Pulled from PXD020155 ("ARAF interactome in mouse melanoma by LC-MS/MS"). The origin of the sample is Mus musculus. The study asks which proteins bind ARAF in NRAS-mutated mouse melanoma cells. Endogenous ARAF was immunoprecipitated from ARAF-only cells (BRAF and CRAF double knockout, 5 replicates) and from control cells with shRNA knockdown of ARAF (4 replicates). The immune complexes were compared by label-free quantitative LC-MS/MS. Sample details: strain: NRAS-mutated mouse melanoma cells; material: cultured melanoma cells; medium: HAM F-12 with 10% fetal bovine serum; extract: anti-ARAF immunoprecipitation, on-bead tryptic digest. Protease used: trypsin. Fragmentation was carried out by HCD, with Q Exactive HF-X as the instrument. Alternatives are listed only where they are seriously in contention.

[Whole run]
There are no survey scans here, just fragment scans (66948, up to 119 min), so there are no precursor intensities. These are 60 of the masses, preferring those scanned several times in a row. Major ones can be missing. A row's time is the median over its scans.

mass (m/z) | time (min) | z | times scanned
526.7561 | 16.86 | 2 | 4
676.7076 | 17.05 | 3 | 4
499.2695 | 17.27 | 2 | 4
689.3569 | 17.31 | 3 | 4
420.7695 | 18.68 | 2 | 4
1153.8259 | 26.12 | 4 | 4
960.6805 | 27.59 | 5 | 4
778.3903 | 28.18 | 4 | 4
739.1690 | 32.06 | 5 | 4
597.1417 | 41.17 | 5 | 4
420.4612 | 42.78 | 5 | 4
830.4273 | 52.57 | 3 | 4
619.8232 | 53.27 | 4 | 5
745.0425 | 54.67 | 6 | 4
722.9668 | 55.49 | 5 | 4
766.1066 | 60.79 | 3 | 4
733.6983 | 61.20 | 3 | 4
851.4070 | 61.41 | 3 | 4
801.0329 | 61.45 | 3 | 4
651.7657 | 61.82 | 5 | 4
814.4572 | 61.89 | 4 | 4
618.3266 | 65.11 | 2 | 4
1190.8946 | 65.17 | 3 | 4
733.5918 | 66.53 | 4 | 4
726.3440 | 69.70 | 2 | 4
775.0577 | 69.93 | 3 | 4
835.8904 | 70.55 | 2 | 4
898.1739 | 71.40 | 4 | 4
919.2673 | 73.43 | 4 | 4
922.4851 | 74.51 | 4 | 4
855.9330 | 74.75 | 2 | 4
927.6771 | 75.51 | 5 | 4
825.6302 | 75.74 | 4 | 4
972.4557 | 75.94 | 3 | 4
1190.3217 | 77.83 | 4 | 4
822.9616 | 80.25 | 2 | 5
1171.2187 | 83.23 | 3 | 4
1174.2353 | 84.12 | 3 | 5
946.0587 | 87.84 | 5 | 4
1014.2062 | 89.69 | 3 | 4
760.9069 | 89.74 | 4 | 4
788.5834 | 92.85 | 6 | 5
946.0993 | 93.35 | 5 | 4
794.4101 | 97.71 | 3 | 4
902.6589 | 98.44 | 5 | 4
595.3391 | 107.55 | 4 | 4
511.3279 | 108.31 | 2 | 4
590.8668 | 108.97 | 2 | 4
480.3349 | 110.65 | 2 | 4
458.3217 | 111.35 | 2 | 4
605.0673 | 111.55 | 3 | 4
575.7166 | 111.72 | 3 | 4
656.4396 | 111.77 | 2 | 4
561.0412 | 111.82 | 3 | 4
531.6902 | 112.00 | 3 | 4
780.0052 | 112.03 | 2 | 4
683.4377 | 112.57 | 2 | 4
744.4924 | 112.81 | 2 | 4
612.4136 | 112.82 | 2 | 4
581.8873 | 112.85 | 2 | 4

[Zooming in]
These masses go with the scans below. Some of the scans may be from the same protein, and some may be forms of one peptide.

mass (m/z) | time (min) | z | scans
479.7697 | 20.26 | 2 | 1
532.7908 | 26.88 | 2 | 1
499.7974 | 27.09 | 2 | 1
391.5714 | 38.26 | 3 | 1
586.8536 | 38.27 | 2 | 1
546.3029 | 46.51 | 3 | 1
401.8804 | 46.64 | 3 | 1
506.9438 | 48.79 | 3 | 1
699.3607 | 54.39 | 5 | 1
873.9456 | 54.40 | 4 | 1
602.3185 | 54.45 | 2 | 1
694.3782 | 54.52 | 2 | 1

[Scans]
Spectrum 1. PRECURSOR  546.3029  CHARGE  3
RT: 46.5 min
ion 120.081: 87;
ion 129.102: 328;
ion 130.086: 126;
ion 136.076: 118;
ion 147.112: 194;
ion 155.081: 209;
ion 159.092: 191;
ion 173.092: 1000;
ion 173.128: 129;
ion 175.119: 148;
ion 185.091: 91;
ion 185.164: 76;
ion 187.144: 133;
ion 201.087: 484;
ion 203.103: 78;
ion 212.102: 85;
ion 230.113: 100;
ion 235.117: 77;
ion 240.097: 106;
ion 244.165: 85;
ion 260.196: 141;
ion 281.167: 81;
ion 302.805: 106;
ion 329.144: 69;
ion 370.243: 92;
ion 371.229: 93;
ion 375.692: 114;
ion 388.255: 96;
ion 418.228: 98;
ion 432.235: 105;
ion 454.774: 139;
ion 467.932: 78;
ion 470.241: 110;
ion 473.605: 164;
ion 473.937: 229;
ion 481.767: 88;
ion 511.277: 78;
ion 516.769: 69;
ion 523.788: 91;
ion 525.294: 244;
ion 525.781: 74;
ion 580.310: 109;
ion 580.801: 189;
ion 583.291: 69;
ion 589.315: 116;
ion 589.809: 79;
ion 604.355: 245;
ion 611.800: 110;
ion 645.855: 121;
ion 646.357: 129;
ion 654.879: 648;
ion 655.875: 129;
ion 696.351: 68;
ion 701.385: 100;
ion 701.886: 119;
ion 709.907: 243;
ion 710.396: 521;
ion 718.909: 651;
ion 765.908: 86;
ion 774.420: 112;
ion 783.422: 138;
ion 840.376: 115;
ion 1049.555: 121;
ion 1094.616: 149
Labelled peaks: y1 at 147.112, y2 at 260.196, y3 at 388.255, y7++ at 454.774, y8 at 1094.616, y9++ at 604.355, y10++ at 654.879, y11++ at 718.909, y12++ at 783.422, b2 at 201.087, b3 at 329.144, y1-H2O at 129.102, y1-NH3 at 130.086, y3-H2O at 370.243, y3-NH3 at 371.229, y11-H2O++ at 709.907, y11-NH3++ at 710.396, y12-H2O++ at 774.420, a2 at 173.092, internal-QT-H2O at 212.102, internal-QT at 230.113, Imm-W at 159.092
Candidates, best first:
1) AEQTIWNRLHQLK 0.99

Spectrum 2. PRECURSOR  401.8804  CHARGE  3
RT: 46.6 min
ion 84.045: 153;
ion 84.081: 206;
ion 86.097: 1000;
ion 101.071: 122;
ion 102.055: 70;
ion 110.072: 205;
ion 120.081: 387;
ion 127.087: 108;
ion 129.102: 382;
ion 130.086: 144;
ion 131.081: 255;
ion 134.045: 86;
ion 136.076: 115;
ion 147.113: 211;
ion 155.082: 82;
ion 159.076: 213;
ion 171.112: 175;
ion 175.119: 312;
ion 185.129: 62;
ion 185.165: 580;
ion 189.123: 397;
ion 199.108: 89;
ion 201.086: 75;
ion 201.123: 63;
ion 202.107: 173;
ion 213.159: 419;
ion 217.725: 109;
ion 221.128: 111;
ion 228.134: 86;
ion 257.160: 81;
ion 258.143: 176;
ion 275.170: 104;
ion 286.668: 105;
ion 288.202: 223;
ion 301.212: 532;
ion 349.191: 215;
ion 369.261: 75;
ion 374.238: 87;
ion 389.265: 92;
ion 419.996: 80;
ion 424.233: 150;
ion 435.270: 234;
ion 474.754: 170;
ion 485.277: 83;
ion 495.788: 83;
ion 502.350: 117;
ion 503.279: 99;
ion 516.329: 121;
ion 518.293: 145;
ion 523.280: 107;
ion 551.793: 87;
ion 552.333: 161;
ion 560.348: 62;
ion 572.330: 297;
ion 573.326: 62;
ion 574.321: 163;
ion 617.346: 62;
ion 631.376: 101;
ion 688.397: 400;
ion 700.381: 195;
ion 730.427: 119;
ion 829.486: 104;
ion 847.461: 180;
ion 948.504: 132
Labelled peaks: y1 at 175.119, y2 at 288.202, y3 at 435.270, y4 at 572.330, y4++ at 286.668, y5 at 700.381, y6 at 847.461, y6++ at 424.233, y7 at 948.504, y7++ at 474.754, y8++ at 523.280, y8+++ at 349.191, y9++ at 551.793, b2 at 159.076, a2 at 131.081, a3 at 228.134, Imm-Q-NH3 at 84.045, Imm-L/I at 86.097, Imm-Q at 101.071, Imm-H at 110.072, Imm-F at 120.081
Candidates, best first:
1) TGPTFQHFLR 0.99

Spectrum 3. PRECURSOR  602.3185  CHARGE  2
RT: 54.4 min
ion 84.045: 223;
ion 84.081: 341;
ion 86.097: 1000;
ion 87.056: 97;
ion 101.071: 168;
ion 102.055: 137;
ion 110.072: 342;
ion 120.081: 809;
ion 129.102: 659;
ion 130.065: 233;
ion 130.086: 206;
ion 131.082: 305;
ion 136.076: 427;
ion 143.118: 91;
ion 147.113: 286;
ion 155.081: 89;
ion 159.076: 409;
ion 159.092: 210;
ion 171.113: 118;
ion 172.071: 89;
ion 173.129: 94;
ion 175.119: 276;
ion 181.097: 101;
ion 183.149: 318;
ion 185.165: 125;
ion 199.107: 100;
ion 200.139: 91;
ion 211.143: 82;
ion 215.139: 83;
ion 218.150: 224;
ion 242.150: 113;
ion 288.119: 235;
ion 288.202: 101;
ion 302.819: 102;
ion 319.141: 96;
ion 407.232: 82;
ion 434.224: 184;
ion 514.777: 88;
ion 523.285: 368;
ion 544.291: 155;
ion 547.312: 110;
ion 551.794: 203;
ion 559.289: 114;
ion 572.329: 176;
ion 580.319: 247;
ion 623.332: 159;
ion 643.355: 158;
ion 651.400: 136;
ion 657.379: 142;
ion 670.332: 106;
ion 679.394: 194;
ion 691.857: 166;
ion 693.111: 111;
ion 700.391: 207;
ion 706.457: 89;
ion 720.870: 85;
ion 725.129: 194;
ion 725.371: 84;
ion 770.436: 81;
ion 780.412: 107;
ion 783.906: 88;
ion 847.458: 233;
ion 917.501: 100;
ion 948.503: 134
The same neutral mass as scan 2, at another charge, but 8 min later. Shared peaks include that scan's y1, y2, y4, y5, y6, y7, y8++ and y9++.
Labelled peaks: y1 at 175.119, y2 at 288.202, y4 at 572.329, y5 at 700.391, y6 at 847.458, y7 at 948.503, y8++ at 523.285, y9++ at 551.794, b2 at 159.076, a2 at 131.082, Imm-Q-NH3 at 84.045, Imm-L/I at 86.097, Imm-Q at 101.071, Imm-H at 110.072, Imm-F at 120.081
Candidates, best first:
1) TGPTFQHFLR 0.99

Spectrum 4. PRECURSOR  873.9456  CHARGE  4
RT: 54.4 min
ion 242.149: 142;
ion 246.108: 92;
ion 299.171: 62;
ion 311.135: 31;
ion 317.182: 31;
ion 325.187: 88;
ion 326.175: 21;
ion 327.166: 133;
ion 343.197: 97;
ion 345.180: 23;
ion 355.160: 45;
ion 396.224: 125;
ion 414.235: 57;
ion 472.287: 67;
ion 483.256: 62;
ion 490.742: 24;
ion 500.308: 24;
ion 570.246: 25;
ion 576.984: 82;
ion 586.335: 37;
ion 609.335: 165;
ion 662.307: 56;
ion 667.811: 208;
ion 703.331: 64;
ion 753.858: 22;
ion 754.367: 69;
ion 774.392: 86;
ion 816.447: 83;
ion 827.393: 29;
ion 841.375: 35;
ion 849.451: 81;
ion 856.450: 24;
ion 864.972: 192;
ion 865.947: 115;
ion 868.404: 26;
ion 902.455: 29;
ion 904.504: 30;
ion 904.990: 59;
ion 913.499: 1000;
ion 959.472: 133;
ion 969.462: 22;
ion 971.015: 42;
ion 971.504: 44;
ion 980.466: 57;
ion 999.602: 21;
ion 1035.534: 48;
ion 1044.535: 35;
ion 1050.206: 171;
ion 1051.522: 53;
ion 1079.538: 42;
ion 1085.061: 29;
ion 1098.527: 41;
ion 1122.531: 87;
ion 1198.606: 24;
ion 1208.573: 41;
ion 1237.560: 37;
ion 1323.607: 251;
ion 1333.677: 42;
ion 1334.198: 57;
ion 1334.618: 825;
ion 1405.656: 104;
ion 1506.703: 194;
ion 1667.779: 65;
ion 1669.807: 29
Labelled peaks: y8 at 999.602, y8++ at 500.308, y10++ at 586.335, y14++ at 816.447, y15++ at 864.972, y15+++ at 576.984, y16++ at 913.499, y16+++ at 609.335, y17++ at 971.015, y18++ at 1035.534, y19++ at 1085.061, y24++ at 1333.677, y28+++ at 1050.206, b3 at 246.108, b4 at 345.180, b16 at 1667.779, y15-NH3++ at 856.450, y16-H2O++ at 904.504, y16-NH3++ at 904.990, b4-H2O at 327.166, a4 at 317.182, internal-VPQ at 325.187, internal-PQE at 355.160, internal-PQEK at 483.256
Candidates, best first:
1) SASVPQEKPSSPEVEDPPPYLSGDELLGRQRK 0.90
Apparently also in the isolation window: LQTAPDYGQGMNPISR, charge 2, m/z 874.43; its peaks: b2 at 242.149, b3 at 343.197, b4 at 414.235, y4 at 472.287, y7 at 774.392, y8 at 902.455, y9 at 959.472, y10 at 1122.531, y11 at 1237.560, y12 at 1334.618, y13 at 1405.656, y14 at 1506.703

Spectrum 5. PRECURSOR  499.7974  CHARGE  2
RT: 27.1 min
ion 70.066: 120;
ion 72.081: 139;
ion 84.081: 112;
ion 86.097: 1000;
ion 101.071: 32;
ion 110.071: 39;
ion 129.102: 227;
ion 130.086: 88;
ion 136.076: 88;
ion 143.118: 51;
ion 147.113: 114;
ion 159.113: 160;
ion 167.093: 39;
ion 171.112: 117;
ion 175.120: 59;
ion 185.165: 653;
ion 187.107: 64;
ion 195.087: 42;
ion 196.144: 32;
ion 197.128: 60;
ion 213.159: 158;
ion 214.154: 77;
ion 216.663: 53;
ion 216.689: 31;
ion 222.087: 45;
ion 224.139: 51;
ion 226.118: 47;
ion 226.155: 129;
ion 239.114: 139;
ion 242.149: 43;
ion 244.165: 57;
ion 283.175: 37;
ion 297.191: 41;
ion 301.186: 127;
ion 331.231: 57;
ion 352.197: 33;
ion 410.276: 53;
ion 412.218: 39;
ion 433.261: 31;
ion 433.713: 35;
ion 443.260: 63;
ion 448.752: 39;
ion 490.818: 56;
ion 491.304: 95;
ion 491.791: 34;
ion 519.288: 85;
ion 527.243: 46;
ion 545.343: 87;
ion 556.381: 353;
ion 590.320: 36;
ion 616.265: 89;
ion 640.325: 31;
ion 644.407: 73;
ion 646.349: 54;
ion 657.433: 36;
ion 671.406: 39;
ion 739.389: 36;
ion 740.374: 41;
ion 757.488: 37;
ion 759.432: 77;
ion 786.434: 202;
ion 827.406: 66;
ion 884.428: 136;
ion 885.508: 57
Labelled peaks: y1 at 147.113, y3 at 331.231, y5 at 556.381, y6 at 671.406, y7 at 786.434, y8 at 885.508, y8++ at 443.260, b2 at 213.159, b7 at 739.389, y1-H2O at 129.102, y1-NH3 at 130.086, a2 at 185.165, internal-PK at 226.155, internal-PKA at 297.191, internal-PKAL at 410.276, internal-DPKA at 412.218, Imm-P at 70.066, Imm-V at 72.081, Imm-K-NH3 at 84.081, Imm-L/I at 86.097
Candidates, best first:
1) IVDDPKALK 0.99

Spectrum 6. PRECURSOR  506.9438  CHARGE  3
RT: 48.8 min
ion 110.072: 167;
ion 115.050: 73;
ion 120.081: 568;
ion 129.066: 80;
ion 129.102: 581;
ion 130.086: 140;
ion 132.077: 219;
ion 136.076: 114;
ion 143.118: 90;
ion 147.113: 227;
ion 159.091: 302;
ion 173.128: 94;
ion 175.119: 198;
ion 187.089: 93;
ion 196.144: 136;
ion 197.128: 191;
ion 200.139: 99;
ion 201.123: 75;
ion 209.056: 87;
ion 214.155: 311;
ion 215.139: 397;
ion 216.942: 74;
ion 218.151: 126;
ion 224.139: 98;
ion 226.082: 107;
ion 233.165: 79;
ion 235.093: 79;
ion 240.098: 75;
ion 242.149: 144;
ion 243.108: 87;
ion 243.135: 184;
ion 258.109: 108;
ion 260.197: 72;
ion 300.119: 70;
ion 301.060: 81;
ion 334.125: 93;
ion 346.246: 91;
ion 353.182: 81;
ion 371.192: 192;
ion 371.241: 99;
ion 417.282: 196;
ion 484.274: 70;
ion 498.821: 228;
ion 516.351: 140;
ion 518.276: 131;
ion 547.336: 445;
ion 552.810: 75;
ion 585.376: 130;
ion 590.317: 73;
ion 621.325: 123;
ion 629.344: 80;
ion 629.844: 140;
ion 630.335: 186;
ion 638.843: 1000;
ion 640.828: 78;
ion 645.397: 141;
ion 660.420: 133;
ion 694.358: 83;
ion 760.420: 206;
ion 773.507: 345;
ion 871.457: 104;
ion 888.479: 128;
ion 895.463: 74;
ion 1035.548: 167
Labelled peaks: y1 at 147.113, y2 at 218.151, y3 at 346.246, y4 at 417.282, y5 at 516.351, y6 at 645.397, y7 at 760.420, y8 at 888.479, y9 at 1035.548, y9++ at 518.276, y11++ at 638.843, b2 at 243.135, b3 at 371.192, b4 at 484.274, y1-H2O at 129.102, y1-NH3 at 130.086, y2-H2O at 200.139, y2-NH3 at 201.123, y8-NH3 at 871.457, y11-H2O++ at 629.844, y11-NH3++ at 630.335, y12-H2O++ at 694.358, b3-H2O at 353.182, a2 at 215.139, internal-QL-CO at 214.155, internal-EQ-H2O at 240.098, internal-QL at 242.149, internal-EQ at 258.109, Imm-F at 120.081
Candidates, best first:
1) LEQLFQDEVAKAK 0.99

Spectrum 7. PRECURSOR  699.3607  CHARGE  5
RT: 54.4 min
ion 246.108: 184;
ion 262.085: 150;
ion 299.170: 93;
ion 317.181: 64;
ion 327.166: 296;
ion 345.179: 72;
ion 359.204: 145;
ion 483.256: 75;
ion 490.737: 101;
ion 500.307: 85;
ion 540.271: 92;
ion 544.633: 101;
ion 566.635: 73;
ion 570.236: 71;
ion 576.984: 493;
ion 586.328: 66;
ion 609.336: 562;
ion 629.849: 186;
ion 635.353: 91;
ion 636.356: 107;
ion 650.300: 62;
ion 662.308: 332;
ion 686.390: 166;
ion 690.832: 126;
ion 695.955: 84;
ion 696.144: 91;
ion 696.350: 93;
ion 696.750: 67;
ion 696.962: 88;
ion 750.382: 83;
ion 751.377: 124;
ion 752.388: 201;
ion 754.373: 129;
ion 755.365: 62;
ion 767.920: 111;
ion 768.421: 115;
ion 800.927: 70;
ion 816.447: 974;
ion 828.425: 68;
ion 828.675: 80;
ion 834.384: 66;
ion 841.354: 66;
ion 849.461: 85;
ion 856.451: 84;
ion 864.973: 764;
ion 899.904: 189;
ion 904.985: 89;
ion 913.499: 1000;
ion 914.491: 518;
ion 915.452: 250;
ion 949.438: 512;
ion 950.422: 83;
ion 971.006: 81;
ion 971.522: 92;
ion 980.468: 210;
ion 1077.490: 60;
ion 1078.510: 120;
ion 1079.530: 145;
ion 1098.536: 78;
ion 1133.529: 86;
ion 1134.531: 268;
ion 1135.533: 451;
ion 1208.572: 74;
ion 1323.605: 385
Same neutral mass as scan 4, in a different charge state and at about the same time. Recurring here: that scan's y8++, y10++, y14++, y15++, y15+++, y16++, y16+++ and y17++.
Labelled peaks: y8++ at 500.307, y10++ at 586.328, y11++ at 629.849, y12++ at 686.390, y13++ at 767.920, y14++ at 816.447, y14+++ at 544.633, y15++ at 864.973, y15+++ at 576.984, y16++ at 913.499, y16+++ at 609.336, y17++ at 971.006, b3 at 246.108, b4 at 345.179, b11 at 1098.536, b16++ at 834.384, y15-NH3++ at 856.451, y16-NH3++ at 904.985, b4-H2O at 327.166, a4 at 317.181, parent-NH3^5 at 695.955, internal-PQEK at 483.256, y13++ isotope at 768.421
Candidates, best first:
1) SASVPQEKPSSPEVEDPPPYLSGDELLGRQRK 0.90
Apparently also in the isolation window: NM[Oxidation]GYYDYISPR, charge 2, m/z 697.81; its peaks: b2 at 262.085, y3 at 359.204, y5 at 635.353, y6 at 750.382, y9 at 1133.529

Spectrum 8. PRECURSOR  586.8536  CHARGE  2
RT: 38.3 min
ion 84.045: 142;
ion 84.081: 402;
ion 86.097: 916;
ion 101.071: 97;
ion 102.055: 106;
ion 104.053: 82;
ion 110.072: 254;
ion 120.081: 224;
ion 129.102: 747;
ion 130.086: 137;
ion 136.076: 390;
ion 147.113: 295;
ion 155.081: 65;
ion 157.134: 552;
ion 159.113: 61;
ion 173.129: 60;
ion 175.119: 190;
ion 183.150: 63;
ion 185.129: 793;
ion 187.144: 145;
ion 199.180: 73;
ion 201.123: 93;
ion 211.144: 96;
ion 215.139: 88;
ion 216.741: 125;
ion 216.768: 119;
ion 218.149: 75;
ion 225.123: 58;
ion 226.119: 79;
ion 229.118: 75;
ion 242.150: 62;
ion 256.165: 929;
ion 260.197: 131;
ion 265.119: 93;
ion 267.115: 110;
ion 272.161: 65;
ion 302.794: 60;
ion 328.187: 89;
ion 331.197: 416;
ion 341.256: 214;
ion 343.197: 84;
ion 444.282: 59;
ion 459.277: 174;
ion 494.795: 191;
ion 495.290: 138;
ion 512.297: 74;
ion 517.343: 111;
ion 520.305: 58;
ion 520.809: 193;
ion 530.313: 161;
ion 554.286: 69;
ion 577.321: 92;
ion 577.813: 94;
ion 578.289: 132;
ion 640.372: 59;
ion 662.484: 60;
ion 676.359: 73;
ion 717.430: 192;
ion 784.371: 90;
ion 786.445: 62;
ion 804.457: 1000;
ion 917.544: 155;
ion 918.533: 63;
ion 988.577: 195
Labelled peaks: y1 at 147.113, y2 at 260.197, y4 at 517.343, y6 at 717.430, y7 at 804.457, y8 at 917.544, y8++ at 459.277, y9 at 988.577, y9++ at 494.795, y10++ at 530.313, b2 at 185.129, b3 at 256.165, y1-H2O at 129.102, y1-NH3 at 130.086, y7-H2O at 786.445, a2 at 157.134, internal-IS-CO at 173.129, internal-IS at 201.123, internal-AIS at 272.161, internal-AAIS at 343.197, Imm-E-H2O at 84.045, Imm-K-NH3 at 84.081, Imm-L/I at 86.097, Imm-E at 102.055
Candidates, best first:
1) LAAISEATRLK 0.99

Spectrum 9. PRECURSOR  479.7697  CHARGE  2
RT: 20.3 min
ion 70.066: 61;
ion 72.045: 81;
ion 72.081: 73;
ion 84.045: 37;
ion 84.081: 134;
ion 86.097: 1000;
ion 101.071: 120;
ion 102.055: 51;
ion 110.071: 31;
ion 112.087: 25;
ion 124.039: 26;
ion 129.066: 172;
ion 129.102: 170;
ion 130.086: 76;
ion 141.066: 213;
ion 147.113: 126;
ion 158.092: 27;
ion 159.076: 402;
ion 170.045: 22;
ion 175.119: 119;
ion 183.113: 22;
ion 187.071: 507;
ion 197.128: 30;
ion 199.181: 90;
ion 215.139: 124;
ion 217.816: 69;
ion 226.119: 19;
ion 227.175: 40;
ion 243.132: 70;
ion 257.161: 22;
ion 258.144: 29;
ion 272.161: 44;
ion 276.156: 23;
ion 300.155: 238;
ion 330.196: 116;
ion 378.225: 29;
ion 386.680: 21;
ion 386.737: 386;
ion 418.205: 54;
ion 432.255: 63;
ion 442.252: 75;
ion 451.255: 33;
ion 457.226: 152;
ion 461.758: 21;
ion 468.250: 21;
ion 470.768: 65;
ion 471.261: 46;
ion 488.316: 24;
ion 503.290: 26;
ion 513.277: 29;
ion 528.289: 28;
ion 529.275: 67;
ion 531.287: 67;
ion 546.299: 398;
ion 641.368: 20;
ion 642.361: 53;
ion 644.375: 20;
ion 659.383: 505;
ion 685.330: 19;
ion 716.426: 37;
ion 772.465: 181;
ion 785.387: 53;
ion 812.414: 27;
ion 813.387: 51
Labelled peaks: y1 at 147.113, y2 at 276.156, y3 at 432.255, y4 at 546.299, y5 at 659.383, y5++ at 330.196, y6 at 772.465, y6++ at 386.737, y7++ at 451.255, b2 at 187.071, b3 at 300.155, y1-H2O at 129.102, y1-NH3 at 130.086, y2-H2O at 258.144, y4-H2O at 528.289, y4-NH3 at 529.275, y5-H2O at 641.368, y5-NH3 at 642.361, y6-NH3++ at 378.225, y7-H2O++ at 442.252, a2 at 159.076, a3 at 272.161, parent-H2O++ at 470.768, internal-IL-CO at 199.181, internal-EI-CO at 215.139, internal-IL at 227.175, internal-EI at 243.132, internal-LNRE at 513.277, Imm-E-H2O at 84.045, Imm-K-NH3 at 84.081, Imm-L/I at 86.097, Imm-E at 102.055, Imm-R-NH3 at 112.087
Candidates, best first:
1) GEILNREK 0.99

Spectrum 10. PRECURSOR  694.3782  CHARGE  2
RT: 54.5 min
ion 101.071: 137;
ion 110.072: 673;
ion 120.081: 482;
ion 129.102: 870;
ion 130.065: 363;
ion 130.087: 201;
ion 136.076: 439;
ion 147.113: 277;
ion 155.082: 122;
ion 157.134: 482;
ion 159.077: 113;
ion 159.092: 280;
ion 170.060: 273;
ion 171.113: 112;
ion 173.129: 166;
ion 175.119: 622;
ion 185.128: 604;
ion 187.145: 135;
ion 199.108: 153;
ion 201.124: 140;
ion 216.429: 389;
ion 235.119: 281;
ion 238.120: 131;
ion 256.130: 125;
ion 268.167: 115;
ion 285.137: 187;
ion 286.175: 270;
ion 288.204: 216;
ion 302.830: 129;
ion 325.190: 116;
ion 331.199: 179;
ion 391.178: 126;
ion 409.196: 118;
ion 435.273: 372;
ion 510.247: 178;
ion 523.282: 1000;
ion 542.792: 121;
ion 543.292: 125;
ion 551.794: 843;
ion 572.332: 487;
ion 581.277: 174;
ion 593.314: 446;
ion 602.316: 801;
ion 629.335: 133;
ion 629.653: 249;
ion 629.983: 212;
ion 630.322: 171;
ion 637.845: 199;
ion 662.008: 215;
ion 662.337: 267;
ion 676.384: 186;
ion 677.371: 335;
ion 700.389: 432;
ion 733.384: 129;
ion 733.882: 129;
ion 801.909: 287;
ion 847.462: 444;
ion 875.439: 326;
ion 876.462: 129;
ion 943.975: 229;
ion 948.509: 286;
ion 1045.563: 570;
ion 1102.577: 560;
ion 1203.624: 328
Against scan 3, this peptide measures about 184.12 Da heavier. The peaks in common include scan 3's y1, y2, y4, y5, y6, y7, y8++ and y9++.
Labelled peaks: y1 at 175.119, y2 at 288.204, y3 at 435.273, y4 at 572.332, y5 at 700.389, y6 at 847.462, y7 at 948.509, y8 at 1045.563, y8++ at 523.282, y9 at 1102.577, y9++ at 551.794, y10 at 1203.624, y10++ at 602.316, y11++ at 637.845, b2 at 185.128, b3 at 286.175, y9-H2O++ at 542.792, y10-H2O++ at 593.314, b3-H2O at 268.167, b4-H2O at 325.190, a2 at 157.134, internal-GP at 155.082, internal-TG at 159.077, internal-PT-CO at 171.113, internal-PT at 199.108, internal-TGP-H2O at 238.120, internal-TGP at 256.130, internal-HF at 285.137, Imm-Q at 101.071, Imm-H at 110.072, Imm-F at 120.081, y9-H2O++ isotope at 543.292
Candidates, best first:
1) LATGPTFQHFLR 0.99

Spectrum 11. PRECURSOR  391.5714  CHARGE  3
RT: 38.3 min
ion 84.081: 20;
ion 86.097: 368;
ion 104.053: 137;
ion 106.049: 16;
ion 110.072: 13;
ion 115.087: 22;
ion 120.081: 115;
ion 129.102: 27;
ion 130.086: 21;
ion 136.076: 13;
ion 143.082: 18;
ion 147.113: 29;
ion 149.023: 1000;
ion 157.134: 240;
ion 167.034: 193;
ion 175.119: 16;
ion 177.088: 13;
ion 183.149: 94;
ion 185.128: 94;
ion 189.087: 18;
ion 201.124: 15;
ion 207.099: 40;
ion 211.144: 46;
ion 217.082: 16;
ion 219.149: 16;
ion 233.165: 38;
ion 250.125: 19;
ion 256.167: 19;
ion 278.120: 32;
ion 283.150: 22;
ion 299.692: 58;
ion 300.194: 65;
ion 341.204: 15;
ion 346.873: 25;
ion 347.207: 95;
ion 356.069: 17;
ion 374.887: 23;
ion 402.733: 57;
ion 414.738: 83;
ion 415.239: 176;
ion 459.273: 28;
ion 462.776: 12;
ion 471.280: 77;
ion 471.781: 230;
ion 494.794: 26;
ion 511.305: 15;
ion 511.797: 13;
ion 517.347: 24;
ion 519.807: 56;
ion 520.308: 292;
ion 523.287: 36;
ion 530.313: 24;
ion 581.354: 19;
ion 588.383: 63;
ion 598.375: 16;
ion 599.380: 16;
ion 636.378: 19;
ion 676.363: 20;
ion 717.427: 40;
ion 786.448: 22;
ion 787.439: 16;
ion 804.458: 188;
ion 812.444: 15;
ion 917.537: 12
The same neutral mass as scan 8, at another charge and at about the same time. Recurring here: that scan's y1, y4, y6, y7, y8, y8++, y9++ and y10++.
Labelled peaks: y1 at 147.113, y4 at 517.347, y5 at 588.383, y6 at 717.427, y7 at 804.458, y7++ at 402.733, y8 at 917.537, y8++ at 459.273, y9++ at 494.794, y10++ at 530.313, b2 at 185.128, b3 at 256.167, y1-H2O at 129.102, y1-NH3 at 130.086, y7-H2O at 786.448, y7-NH3 at 787.439, a2 at 157.134, Imm-K-NH3 at 84.081, Imm-L/I at 86.097
Candidates, best first:
1) LAAISEATRLK 0.99

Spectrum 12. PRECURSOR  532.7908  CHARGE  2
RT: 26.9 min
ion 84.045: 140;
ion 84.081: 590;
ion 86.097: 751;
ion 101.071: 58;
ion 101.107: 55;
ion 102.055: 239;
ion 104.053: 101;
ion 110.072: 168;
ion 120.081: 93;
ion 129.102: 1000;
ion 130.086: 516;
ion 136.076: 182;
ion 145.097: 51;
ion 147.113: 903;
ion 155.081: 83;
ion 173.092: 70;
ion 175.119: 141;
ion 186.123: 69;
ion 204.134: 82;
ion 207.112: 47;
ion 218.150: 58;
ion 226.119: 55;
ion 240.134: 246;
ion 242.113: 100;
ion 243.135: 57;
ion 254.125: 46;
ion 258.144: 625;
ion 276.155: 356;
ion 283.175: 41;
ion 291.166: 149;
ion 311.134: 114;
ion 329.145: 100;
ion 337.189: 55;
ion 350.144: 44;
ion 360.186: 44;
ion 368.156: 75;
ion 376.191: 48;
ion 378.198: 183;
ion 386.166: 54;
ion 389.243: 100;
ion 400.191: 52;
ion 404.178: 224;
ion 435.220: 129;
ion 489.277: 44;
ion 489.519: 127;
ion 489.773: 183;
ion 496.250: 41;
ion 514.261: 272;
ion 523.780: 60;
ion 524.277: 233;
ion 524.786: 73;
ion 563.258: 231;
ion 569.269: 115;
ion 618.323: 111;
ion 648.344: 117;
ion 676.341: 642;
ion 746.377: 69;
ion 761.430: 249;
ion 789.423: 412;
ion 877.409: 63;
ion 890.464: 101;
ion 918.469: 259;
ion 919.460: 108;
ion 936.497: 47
Labelled peaks: y1 at 147.113, y2 at 276.155, y3 at 389.243, b3 at 400.191, b4 at 563.258, b5 at 676.341, b6 at 789.423, b7 at 918.469, y1-H2O at 129.102, y1-NH3 at 130.086, y2-H2O at 258.144, b2-NH3 at 254.125, a5 at 648.344, a6 at 761.430, parent-H2O++ at 523.780, parent-NH3++ at 524.277, internal-IE at 243.135, Imm-E-H2O at 84.045, Imm-K-NH3 at 84.081, Imm-L/I at 86.097, Imm-K at 101.107, Imm-E at 102.055, Imm-Y at 136.076
Candidates, best first:
1) NREYLIEK 0.99

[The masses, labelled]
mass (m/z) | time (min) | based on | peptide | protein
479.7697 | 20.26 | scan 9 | GEILNREK | Cdk5rap1
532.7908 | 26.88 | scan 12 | NREYLIEK | Stk39
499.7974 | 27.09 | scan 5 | IVDDPKALK | Stk39
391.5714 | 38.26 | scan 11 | LAAISEATRLK | Plec
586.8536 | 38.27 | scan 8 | LAAISEATRLK | Plec
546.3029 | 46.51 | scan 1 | AEQTIWNRLHQLK | Cdk5rap1
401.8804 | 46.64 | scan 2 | TGPTFQHFLR | Cdk5rap1
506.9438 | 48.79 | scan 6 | LEQLFQDEVAKAK | Plec
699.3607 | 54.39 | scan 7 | SASVPQEKPSSPEVEDPPPYLSGDELLGRQRK | Cdk5rap1
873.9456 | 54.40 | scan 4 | SASVPQEKPSSPEVEDPPPYLSGDELLGRQRK | Cdk5rap1
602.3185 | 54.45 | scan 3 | TGPTFQHFLR | Cdk5rap1
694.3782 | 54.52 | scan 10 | LATGPTFQHFLR | Cdk5rap1

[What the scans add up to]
- Scans 1, 2, 3, 4, 7, 9 and 10: 5 peptides of Mitochondrial tRNA methylthiotransferase CDK5RAP1 (Cdk5rap1, Q8BTW8). These scans cover residues 57-100, 150-162 and 189-196 of its 588 residues.
- Scans 5 and 12: 2 peptides of STE20/SPS1-related proline-alanine-rich protein kinase (Stk39, Q9Z1W9). These scans cover residues 354-361 and 518-526 of its 556 residues.
- Scans 6, 8 and 11: 2 peptides of Plectin (Plec, Q9QXS1). These scans cover residues 1984-1994 and 2661-2673 of its 4691 residues.